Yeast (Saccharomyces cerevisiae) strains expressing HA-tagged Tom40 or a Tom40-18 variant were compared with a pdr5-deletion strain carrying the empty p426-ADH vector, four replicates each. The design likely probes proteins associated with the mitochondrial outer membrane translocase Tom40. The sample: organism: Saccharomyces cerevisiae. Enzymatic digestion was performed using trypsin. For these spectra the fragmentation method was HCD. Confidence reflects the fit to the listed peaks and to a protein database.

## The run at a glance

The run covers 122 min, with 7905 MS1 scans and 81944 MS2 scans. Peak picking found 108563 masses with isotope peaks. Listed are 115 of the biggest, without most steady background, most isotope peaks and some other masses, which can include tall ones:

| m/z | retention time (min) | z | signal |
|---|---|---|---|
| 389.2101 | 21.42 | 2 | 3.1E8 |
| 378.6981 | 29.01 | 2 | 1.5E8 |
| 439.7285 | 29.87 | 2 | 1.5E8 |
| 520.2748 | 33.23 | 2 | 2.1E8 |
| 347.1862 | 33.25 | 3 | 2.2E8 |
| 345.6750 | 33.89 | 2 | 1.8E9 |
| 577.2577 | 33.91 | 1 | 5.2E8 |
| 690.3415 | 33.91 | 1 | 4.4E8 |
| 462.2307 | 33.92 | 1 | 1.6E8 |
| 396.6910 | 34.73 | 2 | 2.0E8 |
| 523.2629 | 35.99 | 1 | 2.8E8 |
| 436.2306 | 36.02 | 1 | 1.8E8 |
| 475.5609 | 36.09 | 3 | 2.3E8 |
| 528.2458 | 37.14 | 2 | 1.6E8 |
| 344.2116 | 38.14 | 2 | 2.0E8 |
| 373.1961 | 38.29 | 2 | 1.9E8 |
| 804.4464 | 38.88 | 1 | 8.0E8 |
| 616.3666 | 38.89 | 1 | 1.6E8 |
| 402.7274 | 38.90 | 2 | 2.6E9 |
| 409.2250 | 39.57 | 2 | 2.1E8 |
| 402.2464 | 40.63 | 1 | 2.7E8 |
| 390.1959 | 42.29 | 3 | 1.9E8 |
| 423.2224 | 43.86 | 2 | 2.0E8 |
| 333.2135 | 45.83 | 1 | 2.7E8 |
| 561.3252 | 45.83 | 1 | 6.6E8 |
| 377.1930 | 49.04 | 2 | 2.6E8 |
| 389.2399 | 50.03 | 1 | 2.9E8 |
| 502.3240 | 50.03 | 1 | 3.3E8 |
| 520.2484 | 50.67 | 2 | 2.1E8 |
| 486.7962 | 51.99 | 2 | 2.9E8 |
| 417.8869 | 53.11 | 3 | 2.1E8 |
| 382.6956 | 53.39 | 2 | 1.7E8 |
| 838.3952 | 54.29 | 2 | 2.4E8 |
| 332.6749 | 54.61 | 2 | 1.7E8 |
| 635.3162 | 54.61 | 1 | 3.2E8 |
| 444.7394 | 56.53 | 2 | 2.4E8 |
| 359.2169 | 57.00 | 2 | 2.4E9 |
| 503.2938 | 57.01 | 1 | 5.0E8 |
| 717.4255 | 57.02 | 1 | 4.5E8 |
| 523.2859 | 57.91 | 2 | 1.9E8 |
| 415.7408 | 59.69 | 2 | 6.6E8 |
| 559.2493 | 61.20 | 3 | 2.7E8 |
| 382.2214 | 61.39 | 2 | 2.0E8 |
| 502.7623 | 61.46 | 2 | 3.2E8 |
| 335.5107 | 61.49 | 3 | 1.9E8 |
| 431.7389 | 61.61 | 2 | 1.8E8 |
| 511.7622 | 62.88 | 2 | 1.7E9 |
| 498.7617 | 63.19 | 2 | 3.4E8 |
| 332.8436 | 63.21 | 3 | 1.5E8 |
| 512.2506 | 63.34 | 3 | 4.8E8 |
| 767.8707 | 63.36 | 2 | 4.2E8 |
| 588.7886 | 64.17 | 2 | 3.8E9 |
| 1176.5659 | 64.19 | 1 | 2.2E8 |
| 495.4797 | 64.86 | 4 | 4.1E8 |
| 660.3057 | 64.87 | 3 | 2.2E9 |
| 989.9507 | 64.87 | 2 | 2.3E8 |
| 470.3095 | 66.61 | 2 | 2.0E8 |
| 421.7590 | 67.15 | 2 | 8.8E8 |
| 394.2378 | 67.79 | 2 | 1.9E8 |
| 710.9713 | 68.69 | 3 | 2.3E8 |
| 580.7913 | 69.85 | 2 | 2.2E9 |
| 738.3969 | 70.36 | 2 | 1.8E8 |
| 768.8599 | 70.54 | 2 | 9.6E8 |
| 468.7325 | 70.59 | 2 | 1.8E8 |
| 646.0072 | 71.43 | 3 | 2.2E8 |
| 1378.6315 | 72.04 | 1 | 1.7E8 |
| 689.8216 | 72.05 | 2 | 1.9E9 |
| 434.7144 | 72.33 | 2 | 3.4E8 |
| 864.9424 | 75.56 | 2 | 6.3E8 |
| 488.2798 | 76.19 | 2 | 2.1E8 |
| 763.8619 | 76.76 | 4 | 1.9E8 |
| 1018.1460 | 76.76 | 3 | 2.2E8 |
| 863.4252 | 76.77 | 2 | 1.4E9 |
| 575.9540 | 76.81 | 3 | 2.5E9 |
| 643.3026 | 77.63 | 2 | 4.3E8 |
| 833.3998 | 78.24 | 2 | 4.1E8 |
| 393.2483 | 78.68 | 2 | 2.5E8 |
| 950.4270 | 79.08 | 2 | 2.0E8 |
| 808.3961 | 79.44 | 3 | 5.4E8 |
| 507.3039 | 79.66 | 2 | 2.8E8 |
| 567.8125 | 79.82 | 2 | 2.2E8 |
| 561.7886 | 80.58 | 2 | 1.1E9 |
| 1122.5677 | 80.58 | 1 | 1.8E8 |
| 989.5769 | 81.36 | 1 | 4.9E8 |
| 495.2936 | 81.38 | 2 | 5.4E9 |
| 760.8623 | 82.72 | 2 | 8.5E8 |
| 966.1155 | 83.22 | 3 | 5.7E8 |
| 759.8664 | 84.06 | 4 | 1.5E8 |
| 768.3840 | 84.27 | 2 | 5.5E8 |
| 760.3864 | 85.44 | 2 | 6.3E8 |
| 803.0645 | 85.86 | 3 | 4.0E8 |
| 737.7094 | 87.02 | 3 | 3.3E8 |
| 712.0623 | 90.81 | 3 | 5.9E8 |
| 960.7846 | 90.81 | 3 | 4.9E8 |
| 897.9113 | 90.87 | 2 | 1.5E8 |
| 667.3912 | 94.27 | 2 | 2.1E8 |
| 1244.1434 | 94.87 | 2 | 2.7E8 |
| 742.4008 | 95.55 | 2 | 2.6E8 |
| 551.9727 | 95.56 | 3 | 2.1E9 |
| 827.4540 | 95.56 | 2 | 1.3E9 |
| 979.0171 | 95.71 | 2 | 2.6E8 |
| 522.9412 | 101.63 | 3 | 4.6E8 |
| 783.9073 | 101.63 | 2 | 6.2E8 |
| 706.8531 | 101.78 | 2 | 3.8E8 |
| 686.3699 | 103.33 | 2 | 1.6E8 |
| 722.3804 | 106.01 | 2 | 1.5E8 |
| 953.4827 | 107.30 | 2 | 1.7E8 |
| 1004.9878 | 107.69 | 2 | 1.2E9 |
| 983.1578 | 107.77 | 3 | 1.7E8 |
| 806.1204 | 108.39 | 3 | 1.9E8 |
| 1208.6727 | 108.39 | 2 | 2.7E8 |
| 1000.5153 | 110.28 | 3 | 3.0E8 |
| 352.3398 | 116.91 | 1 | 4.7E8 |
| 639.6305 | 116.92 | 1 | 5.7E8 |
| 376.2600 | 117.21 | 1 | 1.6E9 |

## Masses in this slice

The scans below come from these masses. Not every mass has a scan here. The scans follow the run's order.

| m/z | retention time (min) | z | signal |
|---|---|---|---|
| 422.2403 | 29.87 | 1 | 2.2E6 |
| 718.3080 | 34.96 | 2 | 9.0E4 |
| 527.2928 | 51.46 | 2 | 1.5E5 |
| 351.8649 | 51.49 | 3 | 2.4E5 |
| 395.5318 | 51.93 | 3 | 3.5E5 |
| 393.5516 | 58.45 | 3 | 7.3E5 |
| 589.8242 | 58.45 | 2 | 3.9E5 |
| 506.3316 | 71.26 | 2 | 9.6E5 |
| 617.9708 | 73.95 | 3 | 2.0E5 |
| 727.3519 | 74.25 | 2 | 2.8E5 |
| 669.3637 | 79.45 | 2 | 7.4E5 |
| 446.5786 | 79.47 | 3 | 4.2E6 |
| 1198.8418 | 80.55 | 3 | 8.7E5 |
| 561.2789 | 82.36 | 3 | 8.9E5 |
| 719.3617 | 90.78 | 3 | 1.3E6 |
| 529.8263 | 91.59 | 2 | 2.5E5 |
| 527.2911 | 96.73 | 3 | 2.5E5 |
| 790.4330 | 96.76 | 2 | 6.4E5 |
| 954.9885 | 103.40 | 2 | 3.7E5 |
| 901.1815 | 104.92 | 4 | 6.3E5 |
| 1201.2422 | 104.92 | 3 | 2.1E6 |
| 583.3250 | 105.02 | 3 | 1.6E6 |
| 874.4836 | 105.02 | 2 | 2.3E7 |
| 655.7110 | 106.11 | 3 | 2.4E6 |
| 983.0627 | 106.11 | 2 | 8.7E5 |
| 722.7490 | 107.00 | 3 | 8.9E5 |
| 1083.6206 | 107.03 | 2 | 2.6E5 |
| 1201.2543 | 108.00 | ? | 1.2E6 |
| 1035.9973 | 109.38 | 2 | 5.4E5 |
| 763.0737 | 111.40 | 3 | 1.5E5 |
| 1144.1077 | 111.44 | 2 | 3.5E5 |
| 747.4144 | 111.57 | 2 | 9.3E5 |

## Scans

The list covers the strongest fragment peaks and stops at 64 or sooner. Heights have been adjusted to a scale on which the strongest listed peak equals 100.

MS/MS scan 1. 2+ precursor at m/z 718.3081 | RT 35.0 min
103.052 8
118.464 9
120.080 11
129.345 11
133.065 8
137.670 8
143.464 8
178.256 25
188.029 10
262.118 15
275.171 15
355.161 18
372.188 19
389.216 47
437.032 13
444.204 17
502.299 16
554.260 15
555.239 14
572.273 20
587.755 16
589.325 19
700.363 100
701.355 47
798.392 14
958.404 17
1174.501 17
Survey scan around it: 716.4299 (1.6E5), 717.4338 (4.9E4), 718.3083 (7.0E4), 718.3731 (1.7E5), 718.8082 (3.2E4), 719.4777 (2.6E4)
Potential peptides:
1. FNSEENHQDTSK, probability 0.60
2. other, probability 0.40
Interpreted peaks: imm F 120.080, b2+ 262.118, y10++ 587.755, y8+ 958.404, y10+ 1174.501

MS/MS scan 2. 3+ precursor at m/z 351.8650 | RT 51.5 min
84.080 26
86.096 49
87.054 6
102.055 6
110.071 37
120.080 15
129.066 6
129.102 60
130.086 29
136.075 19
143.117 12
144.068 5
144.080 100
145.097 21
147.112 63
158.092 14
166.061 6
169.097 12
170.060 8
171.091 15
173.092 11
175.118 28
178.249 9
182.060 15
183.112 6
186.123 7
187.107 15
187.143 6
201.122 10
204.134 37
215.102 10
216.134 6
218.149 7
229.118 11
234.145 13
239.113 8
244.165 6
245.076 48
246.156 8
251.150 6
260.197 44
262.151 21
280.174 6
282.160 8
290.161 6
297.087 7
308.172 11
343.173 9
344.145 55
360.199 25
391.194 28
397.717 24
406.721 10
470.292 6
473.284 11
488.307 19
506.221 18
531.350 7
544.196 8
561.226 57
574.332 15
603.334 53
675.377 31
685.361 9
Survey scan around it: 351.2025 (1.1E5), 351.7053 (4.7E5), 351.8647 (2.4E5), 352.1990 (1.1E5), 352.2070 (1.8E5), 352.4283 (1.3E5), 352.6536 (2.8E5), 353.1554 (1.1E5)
Potential peptides:
1. AGIHTTLNAR, probability 0.99
Interpreted peaks: imm L/I 86.096, imm N 87.054, imm H 110.071, b2+ 129.066, y1-NH3+ 158.092, y1+ 175.118, y2+ 246.156, GIH internal 308.172, y3-NH3+ 343.173, y3+ 360.199, y7-H2O++ 397.717, y7++ 406.721, y4+ 473.284, y5+ 574.332, y6+ 675.377

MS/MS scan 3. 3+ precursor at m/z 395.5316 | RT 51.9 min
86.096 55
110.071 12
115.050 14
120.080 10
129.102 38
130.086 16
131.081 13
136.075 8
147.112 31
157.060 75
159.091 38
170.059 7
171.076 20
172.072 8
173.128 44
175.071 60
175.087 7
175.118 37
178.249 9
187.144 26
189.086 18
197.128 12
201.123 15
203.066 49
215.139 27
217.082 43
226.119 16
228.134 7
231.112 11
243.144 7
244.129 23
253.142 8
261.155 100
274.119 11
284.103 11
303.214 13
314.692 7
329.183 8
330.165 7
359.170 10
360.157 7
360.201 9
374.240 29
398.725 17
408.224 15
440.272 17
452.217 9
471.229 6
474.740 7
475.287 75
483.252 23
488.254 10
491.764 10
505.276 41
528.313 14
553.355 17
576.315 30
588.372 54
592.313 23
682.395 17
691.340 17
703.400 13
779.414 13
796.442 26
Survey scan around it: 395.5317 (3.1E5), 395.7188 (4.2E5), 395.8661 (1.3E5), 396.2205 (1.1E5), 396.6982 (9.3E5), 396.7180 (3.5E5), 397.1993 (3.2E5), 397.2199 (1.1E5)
Potential peptides:
1. SDWNELHKR, probability 0.99
Interpreted peaks: imm L/I 86.096, imm H 110.071, imm W 159.091, a2+ 175.071, y1+ 175.118, b2+ 203.066, y2+ 303.214, y6++ 398.725, y3+ 440.272, y7-NH3++ 483.252, y7++ 491.764, y4+ 553.355, y5+ 682.395, y6-NH3+ 779.414, y6+ 796.442

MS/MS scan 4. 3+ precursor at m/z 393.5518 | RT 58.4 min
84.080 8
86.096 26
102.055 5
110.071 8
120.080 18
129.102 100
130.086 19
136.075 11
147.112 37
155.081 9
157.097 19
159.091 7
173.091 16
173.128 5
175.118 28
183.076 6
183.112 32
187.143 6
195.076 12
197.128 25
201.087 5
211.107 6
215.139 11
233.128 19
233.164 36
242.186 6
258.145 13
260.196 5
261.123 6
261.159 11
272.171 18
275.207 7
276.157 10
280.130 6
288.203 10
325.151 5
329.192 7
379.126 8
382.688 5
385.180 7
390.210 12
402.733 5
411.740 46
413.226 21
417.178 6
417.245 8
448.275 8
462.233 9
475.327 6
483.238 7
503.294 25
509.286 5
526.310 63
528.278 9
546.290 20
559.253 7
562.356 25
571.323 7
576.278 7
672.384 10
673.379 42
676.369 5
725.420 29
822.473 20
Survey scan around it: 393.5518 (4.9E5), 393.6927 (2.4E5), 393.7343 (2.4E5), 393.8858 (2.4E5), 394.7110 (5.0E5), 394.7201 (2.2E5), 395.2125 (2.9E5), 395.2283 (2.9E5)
Potential peptides:
1. GVEAPYSSLKK, probability 0.99
Interpreted peaks: imm K-NH3 84.080, imm L/I 86.096, imm E 102.055, a2+ 129.102, y1-NH3+ 130.086, imm Y 136.075, y1+ 147.112, b2+ 157.097, a3+ 258.145, y2+ 275.207, y7-H2O++ 402.733, y7++ 411.740, y4+ 475.327, y5+ 562.356, PYSSLK internal 676.369, y6+ 725.420, y7+ 822.473

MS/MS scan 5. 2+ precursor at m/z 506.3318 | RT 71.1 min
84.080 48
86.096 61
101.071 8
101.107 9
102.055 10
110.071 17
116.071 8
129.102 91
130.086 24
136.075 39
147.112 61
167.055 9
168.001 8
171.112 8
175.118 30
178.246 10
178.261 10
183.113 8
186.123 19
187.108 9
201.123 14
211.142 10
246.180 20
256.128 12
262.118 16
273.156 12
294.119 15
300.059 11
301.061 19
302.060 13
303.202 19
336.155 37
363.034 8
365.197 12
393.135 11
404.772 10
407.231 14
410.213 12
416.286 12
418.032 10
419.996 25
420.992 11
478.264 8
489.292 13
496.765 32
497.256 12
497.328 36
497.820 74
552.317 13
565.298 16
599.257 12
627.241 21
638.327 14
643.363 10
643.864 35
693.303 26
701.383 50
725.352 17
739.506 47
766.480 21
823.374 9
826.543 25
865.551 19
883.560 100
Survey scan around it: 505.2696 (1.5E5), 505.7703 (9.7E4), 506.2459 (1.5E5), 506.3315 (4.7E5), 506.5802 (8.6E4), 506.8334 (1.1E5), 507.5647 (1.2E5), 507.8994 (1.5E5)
Potential peptides:
1. KGSPLLIGVK, probability 0.99
Interpreted peaks: imm K-NH3 84.080, imm L/I 86.096, a1+ 101.107, y1-H2O+ 129.102, y1-NH3+ 130.086, y1+ 147.112, IG internal 171.112, b2+ 186.123, PL internal 211.142, y2+ 246.180, b3-NH3+ 256.128, b3+ 273.156, y3+ 303.202, y8-H2O++ 404.772, y4+ 416.286, p-H2O++ 497.328, p-NH3++ 497.820, y7+ 739.506, b8+ 766.480, y8+ 826.543, b9+ 865.551, y9+ 883.560

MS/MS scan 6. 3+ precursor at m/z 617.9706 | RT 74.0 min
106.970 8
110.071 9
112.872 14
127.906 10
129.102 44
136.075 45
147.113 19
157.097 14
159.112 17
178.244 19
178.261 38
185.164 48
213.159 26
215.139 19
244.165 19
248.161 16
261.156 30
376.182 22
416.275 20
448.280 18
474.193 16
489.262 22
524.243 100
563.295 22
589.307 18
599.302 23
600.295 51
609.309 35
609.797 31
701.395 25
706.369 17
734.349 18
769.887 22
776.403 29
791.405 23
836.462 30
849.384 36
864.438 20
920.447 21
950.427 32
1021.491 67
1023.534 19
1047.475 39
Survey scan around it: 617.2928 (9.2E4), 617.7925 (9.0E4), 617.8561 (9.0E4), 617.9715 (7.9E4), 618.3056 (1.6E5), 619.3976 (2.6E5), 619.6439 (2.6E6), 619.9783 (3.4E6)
Potential peptides: not identified

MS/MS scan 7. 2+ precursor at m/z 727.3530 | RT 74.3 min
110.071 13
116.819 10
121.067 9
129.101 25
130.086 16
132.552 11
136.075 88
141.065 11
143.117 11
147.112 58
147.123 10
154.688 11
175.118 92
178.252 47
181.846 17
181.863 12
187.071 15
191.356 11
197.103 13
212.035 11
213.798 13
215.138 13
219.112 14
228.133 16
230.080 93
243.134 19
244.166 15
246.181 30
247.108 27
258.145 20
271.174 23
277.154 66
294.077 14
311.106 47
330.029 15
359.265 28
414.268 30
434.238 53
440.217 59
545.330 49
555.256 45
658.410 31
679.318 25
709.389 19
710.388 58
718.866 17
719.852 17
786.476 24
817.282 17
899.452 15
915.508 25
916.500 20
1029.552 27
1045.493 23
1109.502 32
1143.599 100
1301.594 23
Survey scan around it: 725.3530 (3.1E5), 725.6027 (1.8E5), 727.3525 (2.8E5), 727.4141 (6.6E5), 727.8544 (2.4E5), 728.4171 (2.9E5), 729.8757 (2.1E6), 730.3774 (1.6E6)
Potential peptides:
1. YM[Oxidation]NNEQIGELVK, probability 0.99
Interpreted peaks: y1-H2O+ 129.101, y1-NH3+ 130.086, imm Y 136.075, y1+ 147.112, y2+ 246.181, b2-CH4SO+ 247.108, b2+ 311.106, y3+ 359.265, y5+ 545.330, y6+ 658.410, y7+ 786.476, y8+ 915.508, y9+ 1029.552, y10+ 1143.599

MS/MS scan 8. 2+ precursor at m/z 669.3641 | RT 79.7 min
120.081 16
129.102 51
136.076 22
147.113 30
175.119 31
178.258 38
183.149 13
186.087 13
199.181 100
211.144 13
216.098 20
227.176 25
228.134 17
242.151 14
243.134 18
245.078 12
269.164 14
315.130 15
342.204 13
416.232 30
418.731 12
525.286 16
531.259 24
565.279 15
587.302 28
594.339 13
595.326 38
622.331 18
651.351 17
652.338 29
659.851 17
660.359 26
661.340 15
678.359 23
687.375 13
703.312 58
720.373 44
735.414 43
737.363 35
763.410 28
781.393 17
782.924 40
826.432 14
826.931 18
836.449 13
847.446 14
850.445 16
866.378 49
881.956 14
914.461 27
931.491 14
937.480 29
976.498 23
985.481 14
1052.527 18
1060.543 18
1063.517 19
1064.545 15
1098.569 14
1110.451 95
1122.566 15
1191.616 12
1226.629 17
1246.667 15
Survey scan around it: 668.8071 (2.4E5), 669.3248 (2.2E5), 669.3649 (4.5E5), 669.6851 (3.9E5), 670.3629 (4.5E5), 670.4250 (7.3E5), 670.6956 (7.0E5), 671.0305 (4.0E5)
Potential peptides:
1. RAPFDLFESKK, probability 0.90
Interpreted peaks: imm F 120.081, y1-H2O+ 129.102, y1+ 147.113, b5+ 587.302, p-H2O++ 660.359, b7+ 847.446, b8+ 976.498, b9+ 1063.517, b10+ 1191.616

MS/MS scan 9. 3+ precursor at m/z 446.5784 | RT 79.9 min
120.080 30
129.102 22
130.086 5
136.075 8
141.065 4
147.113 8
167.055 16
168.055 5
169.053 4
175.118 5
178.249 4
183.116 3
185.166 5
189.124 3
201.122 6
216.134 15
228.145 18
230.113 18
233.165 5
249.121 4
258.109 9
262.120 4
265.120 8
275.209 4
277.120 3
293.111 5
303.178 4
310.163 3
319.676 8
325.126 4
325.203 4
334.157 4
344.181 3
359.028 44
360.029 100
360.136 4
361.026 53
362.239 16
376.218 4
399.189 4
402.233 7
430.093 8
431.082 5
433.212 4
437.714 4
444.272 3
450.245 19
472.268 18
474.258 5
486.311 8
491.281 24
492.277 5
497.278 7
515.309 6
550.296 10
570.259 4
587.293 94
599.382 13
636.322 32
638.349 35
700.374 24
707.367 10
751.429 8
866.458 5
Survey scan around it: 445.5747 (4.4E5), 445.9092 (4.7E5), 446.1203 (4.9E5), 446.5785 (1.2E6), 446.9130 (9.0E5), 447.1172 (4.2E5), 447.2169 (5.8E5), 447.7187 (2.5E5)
Potential peptides:
1. RAPFDLFESKK, probability 0.99
Interpreted peaks: imm F 120.080, y1-H2O+ 129.102, y1-NH3+ 130.086, y1+ 147.113, b2+ 228.145, y2+ 275.209, y5++ 319.676, b3+ 325.203, y3+ 362.239, y6++ 376.218, a4+ 444.272, b4+ 472.268, y4-NH3+ 474.258, y4+ 491.281, b5-NH3+ 570.259, b5+ 587.293, y5+ 638.349, b6+ 700.374, y6+ 751.429, y7+ 866.458

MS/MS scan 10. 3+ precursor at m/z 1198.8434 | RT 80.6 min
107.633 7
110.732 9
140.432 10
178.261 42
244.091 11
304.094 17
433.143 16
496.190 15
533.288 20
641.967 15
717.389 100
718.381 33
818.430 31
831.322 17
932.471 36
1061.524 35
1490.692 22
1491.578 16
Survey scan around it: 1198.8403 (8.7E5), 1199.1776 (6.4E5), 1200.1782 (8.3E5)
Potential peptides:
1. VAC[+71.0371]EEIDVDDELNNEDETGENEENTPSSSAIR, probability 0.60
2. other, probability 0.40
Interpreted peaks: NE internal 244.091, C[+71.0371]E internal 304.094, y7+ 717.389, y8+ 818.430, y9+ 932.471, y10+ 1061.524, y14+ 1490.692

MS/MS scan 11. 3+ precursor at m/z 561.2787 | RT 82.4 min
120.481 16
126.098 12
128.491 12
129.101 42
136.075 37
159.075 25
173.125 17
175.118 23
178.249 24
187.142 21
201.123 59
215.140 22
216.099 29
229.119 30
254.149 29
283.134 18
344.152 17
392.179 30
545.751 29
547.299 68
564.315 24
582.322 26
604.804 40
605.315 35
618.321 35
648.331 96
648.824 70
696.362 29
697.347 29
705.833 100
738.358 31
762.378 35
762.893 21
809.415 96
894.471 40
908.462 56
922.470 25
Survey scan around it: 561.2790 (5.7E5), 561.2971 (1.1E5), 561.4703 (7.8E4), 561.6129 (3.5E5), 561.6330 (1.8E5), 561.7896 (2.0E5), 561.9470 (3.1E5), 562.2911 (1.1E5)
Potential peptides:
1. GTLDSN[+0.9840]GKVAC[+71.0371]FLER, probability 0.90
Interpreted peaks: b2+ 159.075, y1+ 175.118, b3-H2O+ 254.149, y9++ 547.299, y4+ 564.315, y10++ 604.804, y11++ 648.331, y12++ 705.833, y5+ 738.358, y13++ 762.378, y7+ 908.462

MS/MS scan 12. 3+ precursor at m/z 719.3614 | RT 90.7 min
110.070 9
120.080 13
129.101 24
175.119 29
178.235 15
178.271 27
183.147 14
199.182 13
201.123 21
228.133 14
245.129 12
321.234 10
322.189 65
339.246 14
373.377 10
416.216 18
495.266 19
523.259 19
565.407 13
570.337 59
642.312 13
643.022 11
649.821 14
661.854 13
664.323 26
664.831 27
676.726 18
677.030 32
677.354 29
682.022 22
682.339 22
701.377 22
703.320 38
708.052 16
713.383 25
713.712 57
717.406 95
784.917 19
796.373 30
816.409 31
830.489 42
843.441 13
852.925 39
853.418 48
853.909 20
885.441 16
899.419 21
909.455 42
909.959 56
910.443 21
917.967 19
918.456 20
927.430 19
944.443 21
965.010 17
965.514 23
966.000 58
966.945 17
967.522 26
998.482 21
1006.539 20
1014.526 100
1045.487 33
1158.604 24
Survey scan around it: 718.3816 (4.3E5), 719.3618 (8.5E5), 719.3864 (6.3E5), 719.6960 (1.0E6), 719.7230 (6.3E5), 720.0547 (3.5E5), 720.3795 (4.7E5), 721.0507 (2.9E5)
Potential peptides:
1. INNENKDAVLTQIEHDFR, probability 0.99
Interpreted peaks: imm H 110.070, imm F 120.080, y1+ 175.119, b2+ 228.133, y2+ 322.189, y8++ 523.259, y5+ 703.320, y6+ 816.409, y14++ 843.441, b8+ 899.419, b16++ 917.967, y7-NH3+ 927.430, y7+ 944.443, b9+ 998.482, y8+ 1045.487, y9+ 1158.604

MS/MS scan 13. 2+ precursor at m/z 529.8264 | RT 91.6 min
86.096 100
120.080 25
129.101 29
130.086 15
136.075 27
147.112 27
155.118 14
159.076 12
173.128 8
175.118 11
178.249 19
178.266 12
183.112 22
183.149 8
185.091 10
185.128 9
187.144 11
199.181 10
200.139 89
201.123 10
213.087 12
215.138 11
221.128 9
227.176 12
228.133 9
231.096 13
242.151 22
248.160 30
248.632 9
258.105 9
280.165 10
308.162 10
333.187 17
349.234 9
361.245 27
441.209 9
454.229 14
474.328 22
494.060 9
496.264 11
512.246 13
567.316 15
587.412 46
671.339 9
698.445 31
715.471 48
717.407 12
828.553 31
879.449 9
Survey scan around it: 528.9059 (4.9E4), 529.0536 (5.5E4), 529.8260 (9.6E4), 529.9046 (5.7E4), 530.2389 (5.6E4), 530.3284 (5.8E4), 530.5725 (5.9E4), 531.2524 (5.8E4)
Potential peptides:
1. ETLQLLLTK, probability 0.99
Interpreted peaks: imm L/I 86.096, y1-H2O+ 129.101, y1-NH3+ 130.086, y1+ 147.112, TL-CO internal 187.144, LL-CO internal 199.181, b2-H2O+ 213.087, TL internal 215.138, LL internal 227.176, b2+ 231.096, LQ internal 242.151, y2+ 248.160, y6-H2O++ 349.234, y3+ 361.245, b4-H2O+ 454.229, y4+ 474.328, b5-H2O+ 567.316, y5+ 587.412, y6-NH3+ 698.445, y6+ 715.471, y7+ 828.553

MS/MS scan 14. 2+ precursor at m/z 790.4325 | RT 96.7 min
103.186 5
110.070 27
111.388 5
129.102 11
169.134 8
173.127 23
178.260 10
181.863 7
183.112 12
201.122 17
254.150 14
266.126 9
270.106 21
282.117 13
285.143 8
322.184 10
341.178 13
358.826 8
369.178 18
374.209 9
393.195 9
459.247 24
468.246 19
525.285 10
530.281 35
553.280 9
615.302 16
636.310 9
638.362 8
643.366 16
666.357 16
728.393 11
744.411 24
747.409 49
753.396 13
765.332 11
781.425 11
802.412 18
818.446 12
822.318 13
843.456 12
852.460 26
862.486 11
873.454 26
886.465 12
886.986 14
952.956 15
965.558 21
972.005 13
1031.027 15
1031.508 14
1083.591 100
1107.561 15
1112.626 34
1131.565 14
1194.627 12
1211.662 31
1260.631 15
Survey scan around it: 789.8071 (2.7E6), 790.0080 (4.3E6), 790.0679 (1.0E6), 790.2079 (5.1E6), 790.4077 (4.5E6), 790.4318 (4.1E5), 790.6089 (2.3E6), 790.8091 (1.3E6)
Potential peptides:
1. PGDVVFIVSERPHK, probability 0.99
Interpreted peaks: imm H 110.070, y1-H2O+ 129.102, b3+ 270.106, a4+ 341.178, b4+ 369.178, b5+ 468.246, b6+ 615.302, y5+ 666.357, b7+ 728.393, y6+ 753.396, p-H2O++ 781.425, y7+ 852.460, y8+ 965.558, y9+ 1112.626, y10+ 1211.662

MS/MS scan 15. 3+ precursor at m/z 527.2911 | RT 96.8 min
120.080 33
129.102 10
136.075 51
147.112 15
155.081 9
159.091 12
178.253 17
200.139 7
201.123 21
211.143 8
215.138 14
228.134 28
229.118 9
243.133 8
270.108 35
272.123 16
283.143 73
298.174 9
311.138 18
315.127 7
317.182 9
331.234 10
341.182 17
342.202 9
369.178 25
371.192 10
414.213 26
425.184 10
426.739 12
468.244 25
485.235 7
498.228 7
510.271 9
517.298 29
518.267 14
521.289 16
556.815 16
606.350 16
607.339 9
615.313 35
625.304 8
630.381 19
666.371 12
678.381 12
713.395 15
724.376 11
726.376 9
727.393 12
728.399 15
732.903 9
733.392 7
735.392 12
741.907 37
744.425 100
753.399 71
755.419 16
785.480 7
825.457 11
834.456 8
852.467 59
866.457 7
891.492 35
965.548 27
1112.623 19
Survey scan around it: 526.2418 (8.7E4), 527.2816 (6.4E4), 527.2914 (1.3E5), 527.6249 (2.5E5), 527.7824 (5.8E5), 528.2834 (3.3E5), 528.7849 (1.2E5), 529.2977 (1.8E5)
The same neutral mass as scan 14, in a different charge state and at about the same time. The peaks in common include scan 14's b5+, b6+, b7+, y5+, y6+, y7+, y8+ and y9+.
Potential peptides:
1. PGDVVFIVSERPHK, probability 0.99
Interpreted peaks: imm F 120.080, y1-H2O+ 129.102, y1+ 147.112, b2+ 155.081, b3+ 270.108, GDV internal 272.123, a4+ 341.182, b4+ 369.178, GDVV internal 371.192, y7++ 426.739, b5+ 468.244, p-H2O+++ 521.289, y9++ 556.815, y10++ 606.350, b6+ 615.313, y5+ 666.371, y12++ 713.395, b7+ 728.399, y13-H2O++ 732.903, y13-NH3++ 733.392, y6-H2O+ 735.392, y13++ 741.907, y6+ 753.399, y7-H2O+ 834.456, y7+ 852.467, y8+ 965.548, y9+ 1112.623

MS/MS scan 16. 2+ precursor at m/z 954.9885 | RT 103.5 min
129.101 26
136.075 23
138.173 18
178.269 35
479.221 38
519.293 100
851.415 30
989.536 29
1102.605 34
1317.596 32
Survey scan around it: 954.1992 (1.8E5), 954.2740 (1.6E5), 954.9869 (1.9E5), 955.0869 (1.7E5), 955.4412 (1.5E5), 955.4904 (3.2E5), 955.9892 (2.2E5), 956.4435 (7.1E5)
Potential peptides:
1. VTYDLSQLENNLPQFK, probability 0.60
2. other, probability 0.40
Interpreted peaks: y1-H2O+ 129.101, imm Y 136.075, b4+ 479.221, y4+ 519.293, y9+ 1102.605

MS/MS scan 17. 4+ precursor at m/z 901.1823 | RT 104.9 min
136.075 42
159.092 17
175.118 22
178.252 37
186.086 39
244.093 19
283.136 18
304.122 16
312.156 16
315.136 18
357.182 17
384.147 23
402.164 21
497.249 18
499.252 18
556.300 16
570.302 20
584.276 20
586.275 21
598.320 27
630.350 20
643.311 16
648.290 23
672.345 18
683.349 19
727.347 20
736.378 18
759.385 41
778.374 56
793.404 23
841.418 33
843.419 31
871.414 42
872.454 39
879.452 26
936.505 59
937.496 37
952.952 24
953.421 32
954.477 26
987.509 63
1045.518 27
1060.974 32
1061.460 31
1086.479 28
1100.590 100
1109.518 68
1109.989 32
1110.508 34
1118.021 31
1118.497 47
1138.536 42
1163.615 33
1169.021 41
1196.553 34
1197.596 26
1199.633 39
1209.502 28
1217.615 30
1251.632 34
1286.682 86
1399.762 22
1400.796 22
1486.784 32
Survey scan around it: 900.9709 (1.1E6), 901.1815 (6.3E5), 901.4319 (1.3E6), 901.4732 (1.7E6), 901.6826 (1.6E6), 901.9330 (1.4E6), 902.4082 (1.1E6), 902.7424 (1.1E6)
Potential peptides:
1. LEQQVNELVNSINSEYGNLNFSPVQHYYM[Oxidation]R, probability 0.90
Interpreted peaks: imm Y 136.075, y1+ 175.118, b4+ 499.252, b5+ 598.320, y4+ 648.290, b7+ 841.418, y14++ 871.414, y15++ 952.952, b8+ 954.477, y8-CH4SO+ 1045.518, y17++ 1060.974, y8+ 1109.518, y18++ 1118.021, y9+ 1196.553

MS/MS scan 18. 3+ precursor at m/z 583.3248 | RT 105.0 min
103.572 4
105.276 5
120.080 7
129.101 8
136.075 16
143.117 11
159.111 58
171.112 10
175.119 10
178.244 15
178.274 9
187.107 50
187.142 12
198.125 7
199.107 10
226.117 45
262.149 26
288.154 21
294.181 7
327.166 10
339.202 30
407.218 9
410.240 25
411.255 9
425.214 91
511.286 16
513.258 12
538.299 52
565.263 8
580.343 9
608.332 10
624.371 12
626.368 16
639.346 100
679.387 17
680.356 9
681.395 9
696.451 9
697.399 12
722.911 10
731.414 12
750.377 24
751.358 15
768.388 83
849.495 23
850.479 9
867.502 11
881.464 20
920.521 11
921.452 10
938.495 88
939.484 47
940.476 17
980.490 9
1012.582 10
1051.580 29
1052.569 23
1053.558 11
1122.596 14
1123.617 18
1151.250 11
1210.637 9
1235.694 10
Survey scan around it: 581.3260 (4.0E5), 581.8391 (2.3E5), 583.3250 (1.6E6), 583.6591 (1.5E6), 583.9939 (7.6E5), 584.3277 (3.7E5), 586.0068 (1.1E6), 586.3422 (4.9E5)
Potential peptides:
1. SVTPQLALGLETLYSR, probability 0.99
Interpreted peaks: imm Y 136.075, LG-CO internal 143.117, a2+ 159.111, LG internal 171.112, y1+ 175.119, b2+ 187.107, PQ-CO internal 198.125, TP internal 199.107, PQ internal 226.117, y2+ 262.149, b3+ 288.154, TPQ internal 327.166, PQL internal 339.202, PQLA internal 410.240, y3+ 425.214, b5+ 513.258, y4+ 538.299, PQLALG internal 580.343, b6-H2O+ 608.332, y5+ 639.346, b7-H2O+ 679.387, b7-NH3+ 680.356, b7+ 697.399, y6-H2O+ 750.377, y6-NH3+ 751.358, y6+ 768.388, b9-H2O+ 849.495, b9-NH3+ 850.479, b9+ 867.502, y7+ 881.464, y8-NH3+ 921.452, y8+ 938.495, y9+ 1051.580, y10+ 1122.596, y11+ 1235.694

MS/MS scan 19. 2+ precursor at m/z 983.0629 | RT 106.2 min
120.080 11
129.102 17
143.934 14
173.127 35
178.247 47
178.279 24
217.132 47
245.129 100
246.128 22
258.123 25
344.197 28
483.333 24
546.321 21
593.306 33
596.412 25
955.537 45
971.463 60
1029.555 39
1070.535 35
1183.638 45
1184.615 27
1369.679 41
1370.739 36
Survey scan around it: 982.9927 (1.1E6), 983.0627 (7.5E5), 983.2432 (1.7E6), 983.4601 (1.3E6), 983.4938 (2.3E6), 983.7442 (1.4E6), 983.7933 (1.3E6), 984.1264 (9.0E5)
Potential peptides:
1. KLGALIWLVPEDINEVR, probability 0.90
Interpreted peaks: b5+ 483.333, b6+ 596.412, y8+ 971.463, y9+ 1070.535, y10+ 1183.638

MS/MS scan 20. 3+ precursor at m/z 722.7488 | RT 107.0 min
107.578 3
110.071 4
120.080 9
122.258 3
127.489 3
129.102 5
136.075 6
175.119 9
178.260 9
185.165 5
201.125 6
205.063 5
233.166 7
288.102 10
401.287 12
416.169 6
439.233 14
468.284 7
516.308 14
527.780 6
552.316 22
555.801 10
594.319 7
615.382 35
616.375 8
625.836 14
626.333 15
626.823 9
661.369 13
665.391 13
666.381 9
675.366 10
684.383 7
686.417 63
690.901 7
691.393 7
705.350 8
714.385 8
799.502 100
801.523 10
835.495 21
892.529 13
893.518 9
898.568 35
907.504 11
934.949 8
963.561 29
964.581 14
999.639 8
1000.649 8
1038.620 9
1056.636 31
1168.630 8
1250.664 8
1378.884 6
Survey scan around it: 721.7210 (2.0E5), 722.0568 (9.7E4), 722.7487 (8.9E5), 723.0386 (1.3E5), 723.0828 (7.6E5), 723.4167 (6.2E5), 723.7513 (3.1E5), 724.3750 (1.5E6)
Potential peptides:
1. STIHILGLGAM[Oxidation]GTVLAVDLLR, probability 0.99
Interpreted peaks: imm H 110.071, y1+ 175.119, TV internal 201.125, M[Oxidation]G internal 205.063, y3+ 401.287, b4+ 439.233, y4+ 516.308, b5+ 552.316, b11++ 555.801, y5+ 615.382, b13-H2O++ 625.836, b13-H2O++ M+1 626.333, b6+ 665.391, y13++ 666.381, b14-H2O++ 675.366, b14++ 684.383, y6+ 686.417, y7+ 799.502, b8+ 835.495, b9+ 892.529, y8+ 898.568, b10+ 963.561, y9+ 999.639, y9+ M+1 1000.649, y10-H2O+ 1038.620, y10+ 1056.636, b13-H2O+ 1250.664

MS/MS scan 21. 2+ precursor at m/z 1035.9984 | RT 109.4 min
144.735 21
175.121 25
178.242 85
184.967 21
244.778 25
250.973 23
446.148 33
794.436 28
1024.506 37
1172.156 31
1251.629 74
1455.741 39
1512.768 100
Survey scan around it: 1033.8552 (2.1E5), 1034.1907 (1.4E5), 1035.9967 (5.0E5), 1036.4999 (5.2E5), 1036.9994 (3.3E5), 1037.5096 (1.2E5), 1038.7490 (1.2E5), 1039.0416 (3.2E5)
Potential peptides:
1. GADSDIGGFGGLFDLAQAGFR, probability 0.90
Interpreted peaks: y1+ 175.121, b5+ 446.148, y9+ 1024.506, y12+ 1251.629, y14+ 1455.741, y15+ 1512.768

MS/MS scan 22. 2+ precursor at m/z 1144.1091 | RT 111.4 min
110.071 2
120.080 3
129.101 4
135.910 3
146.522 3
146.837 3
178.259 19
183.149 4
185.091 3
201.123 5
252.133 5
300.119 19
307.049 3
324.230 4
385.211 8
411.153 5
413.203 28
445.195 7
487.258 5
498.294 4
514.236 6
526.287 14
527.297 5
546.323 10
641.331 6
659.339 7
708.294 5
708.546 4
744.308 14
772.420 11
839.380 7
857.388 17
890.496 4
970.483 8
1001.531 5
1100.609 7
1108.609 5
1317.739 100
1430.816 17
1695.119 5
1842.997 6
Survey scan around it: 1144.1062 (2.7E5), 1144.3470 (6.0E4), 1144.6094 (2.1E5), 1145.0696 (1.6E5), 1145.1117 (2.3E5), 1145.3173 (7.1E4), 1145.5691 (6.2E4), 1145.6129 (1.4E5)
Potential peptides:
1. LSDEPSDIIPLFETAITQVAK, probability 0.90
Interpreted peaks: imm F 120.080, y1-H2O+ 129.101, PS internal 185.091, b2+ 201.123, PSD internal 300.119, IIP internal 324.230, PSDI internal 413.203, b4+ 445.195, PLFE internal 487.258, PSDII internal 526.287, y5+ 546.323, PLFETA internal 659.339, b7+ 744.308, b8-H2O+ 839.380, b8+ 857.388, b9+ 970.483, y12+ 1317.739, y13+ 1430.816, y17+ 1842.997

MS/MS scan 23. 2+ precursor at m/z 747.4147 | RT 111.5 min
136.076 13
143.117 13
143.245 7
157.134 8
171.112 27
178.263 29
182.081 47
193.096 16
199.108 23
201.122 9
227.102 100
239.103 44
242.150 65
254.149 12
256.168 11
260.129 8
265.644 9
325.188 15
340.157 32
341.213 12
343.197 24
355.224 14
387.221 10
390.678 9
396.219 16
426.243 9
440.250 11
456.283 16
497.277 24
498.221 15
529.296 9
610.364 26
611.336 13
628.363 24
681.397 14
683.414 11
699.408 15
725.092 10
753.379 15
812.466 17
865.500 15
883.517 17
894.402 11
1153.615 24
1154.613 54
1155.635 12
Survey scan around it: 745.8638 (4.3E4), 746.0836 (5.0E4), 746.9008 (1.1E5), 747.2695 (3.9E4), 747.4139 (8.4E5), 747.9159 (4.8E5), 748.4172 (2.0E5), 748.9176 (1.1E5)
Potential peptides:
1. GLAITTAIAALSATGY, probability 0.98
Interpreted peaks: imm Y 136.076, a2+ 143.117, b2+ 171.112, y1+ 182.081, y2+ 239.103, b3+ 242.150, AIA internal 256.168, AALS internal 343.197, AITT internal 387.221, b5+ 456.283, y5+ 498.221, b7-H2O+ 610.364, b7+ 628.363, y8+ 753.379, b10-H2O+ 865.500, b10+ 883.517

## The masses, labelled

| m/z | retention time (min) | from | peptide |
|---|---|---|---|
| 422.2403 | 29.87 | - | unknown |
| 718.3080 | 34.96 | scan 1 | FNSEENHQDTSK (uncertain) |
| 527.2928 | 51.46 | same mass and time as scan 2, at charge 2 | AGIHTTLNAR |
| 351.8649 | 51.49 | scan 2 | AGIHTTLNAR |
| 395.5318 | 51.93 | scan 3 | SDWNELHKR |
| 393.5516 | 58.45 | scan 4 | GVEAPYSSLKK |
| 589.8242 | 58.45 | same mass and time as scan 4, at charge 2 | GVEAPYSSLKK |
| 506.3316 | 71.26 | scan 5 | KGSPLLIGVK |
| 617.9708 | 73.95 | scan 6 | unknown |
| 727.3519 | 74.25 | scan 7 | YM[Oxidation]NNEQIGELVK |
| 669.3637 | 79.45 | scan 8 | RAPFDLFESKK |
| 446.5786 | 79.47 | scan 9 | RAPFDLFESKK |
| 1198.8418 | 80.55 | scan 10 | VAC[+71.0371]EEIDVDDELNNEDETGENEENTPSSSAIR (uncertain) |
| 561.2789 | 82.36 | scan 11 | GTLDSN[+0.9840]GKVAC[+71.0371]FLER |
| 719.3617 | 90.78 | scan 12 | INNENKDAVLTQIEHDFR |
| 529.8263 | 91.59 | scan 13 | ETLQLLLTK |
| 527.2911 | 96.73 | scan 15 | PGDVVFIVSERPHK |
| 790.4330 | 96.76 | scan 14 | PGDVVFIVSERPHK |
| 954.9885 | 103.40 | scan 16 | VTYDLSQLENNLPQFK (uncertain) |
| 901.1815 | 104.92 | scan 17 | LEQQVNELVNSINSEYGNLNFSPVQHYYM[Oxidation]R |
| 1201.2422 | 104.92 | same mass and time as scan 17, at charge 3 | LEQQVNELVNSINSEYGNLNFSPVQHYYM[Oxidation]R |
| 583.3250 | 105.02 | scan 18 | SVTPQLALGLETLYSR |
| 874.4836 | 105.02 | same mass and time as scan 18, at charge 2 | SVTPQLALGLETLYSR |
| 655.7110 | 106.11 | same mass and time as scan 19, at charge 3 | KLGALIWLVPEDINEVR |
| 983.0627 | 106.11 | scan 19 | KLGALIWLVPEDINEVR |
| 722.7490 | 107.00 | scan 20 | STIHILGLGAM[Oxidation]GTVLAVDLLR |
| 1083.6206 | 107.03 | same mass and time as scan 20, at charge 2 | STIHILGLGAM[Oxidation]GTVLAVDLLR |
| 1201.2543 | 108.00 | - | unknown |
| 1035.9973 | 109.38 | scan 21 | GADSDIGGFGGLFDLAQAGFR |
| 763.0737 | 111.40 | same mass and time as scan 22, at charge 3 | LSDEPSDIIPLFETAITQVAK |
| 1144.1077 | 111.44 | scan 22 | LSDEPSDIIPLFETAITQVAK |
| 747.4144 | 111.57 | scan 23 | GLAITTAIAALSATGY |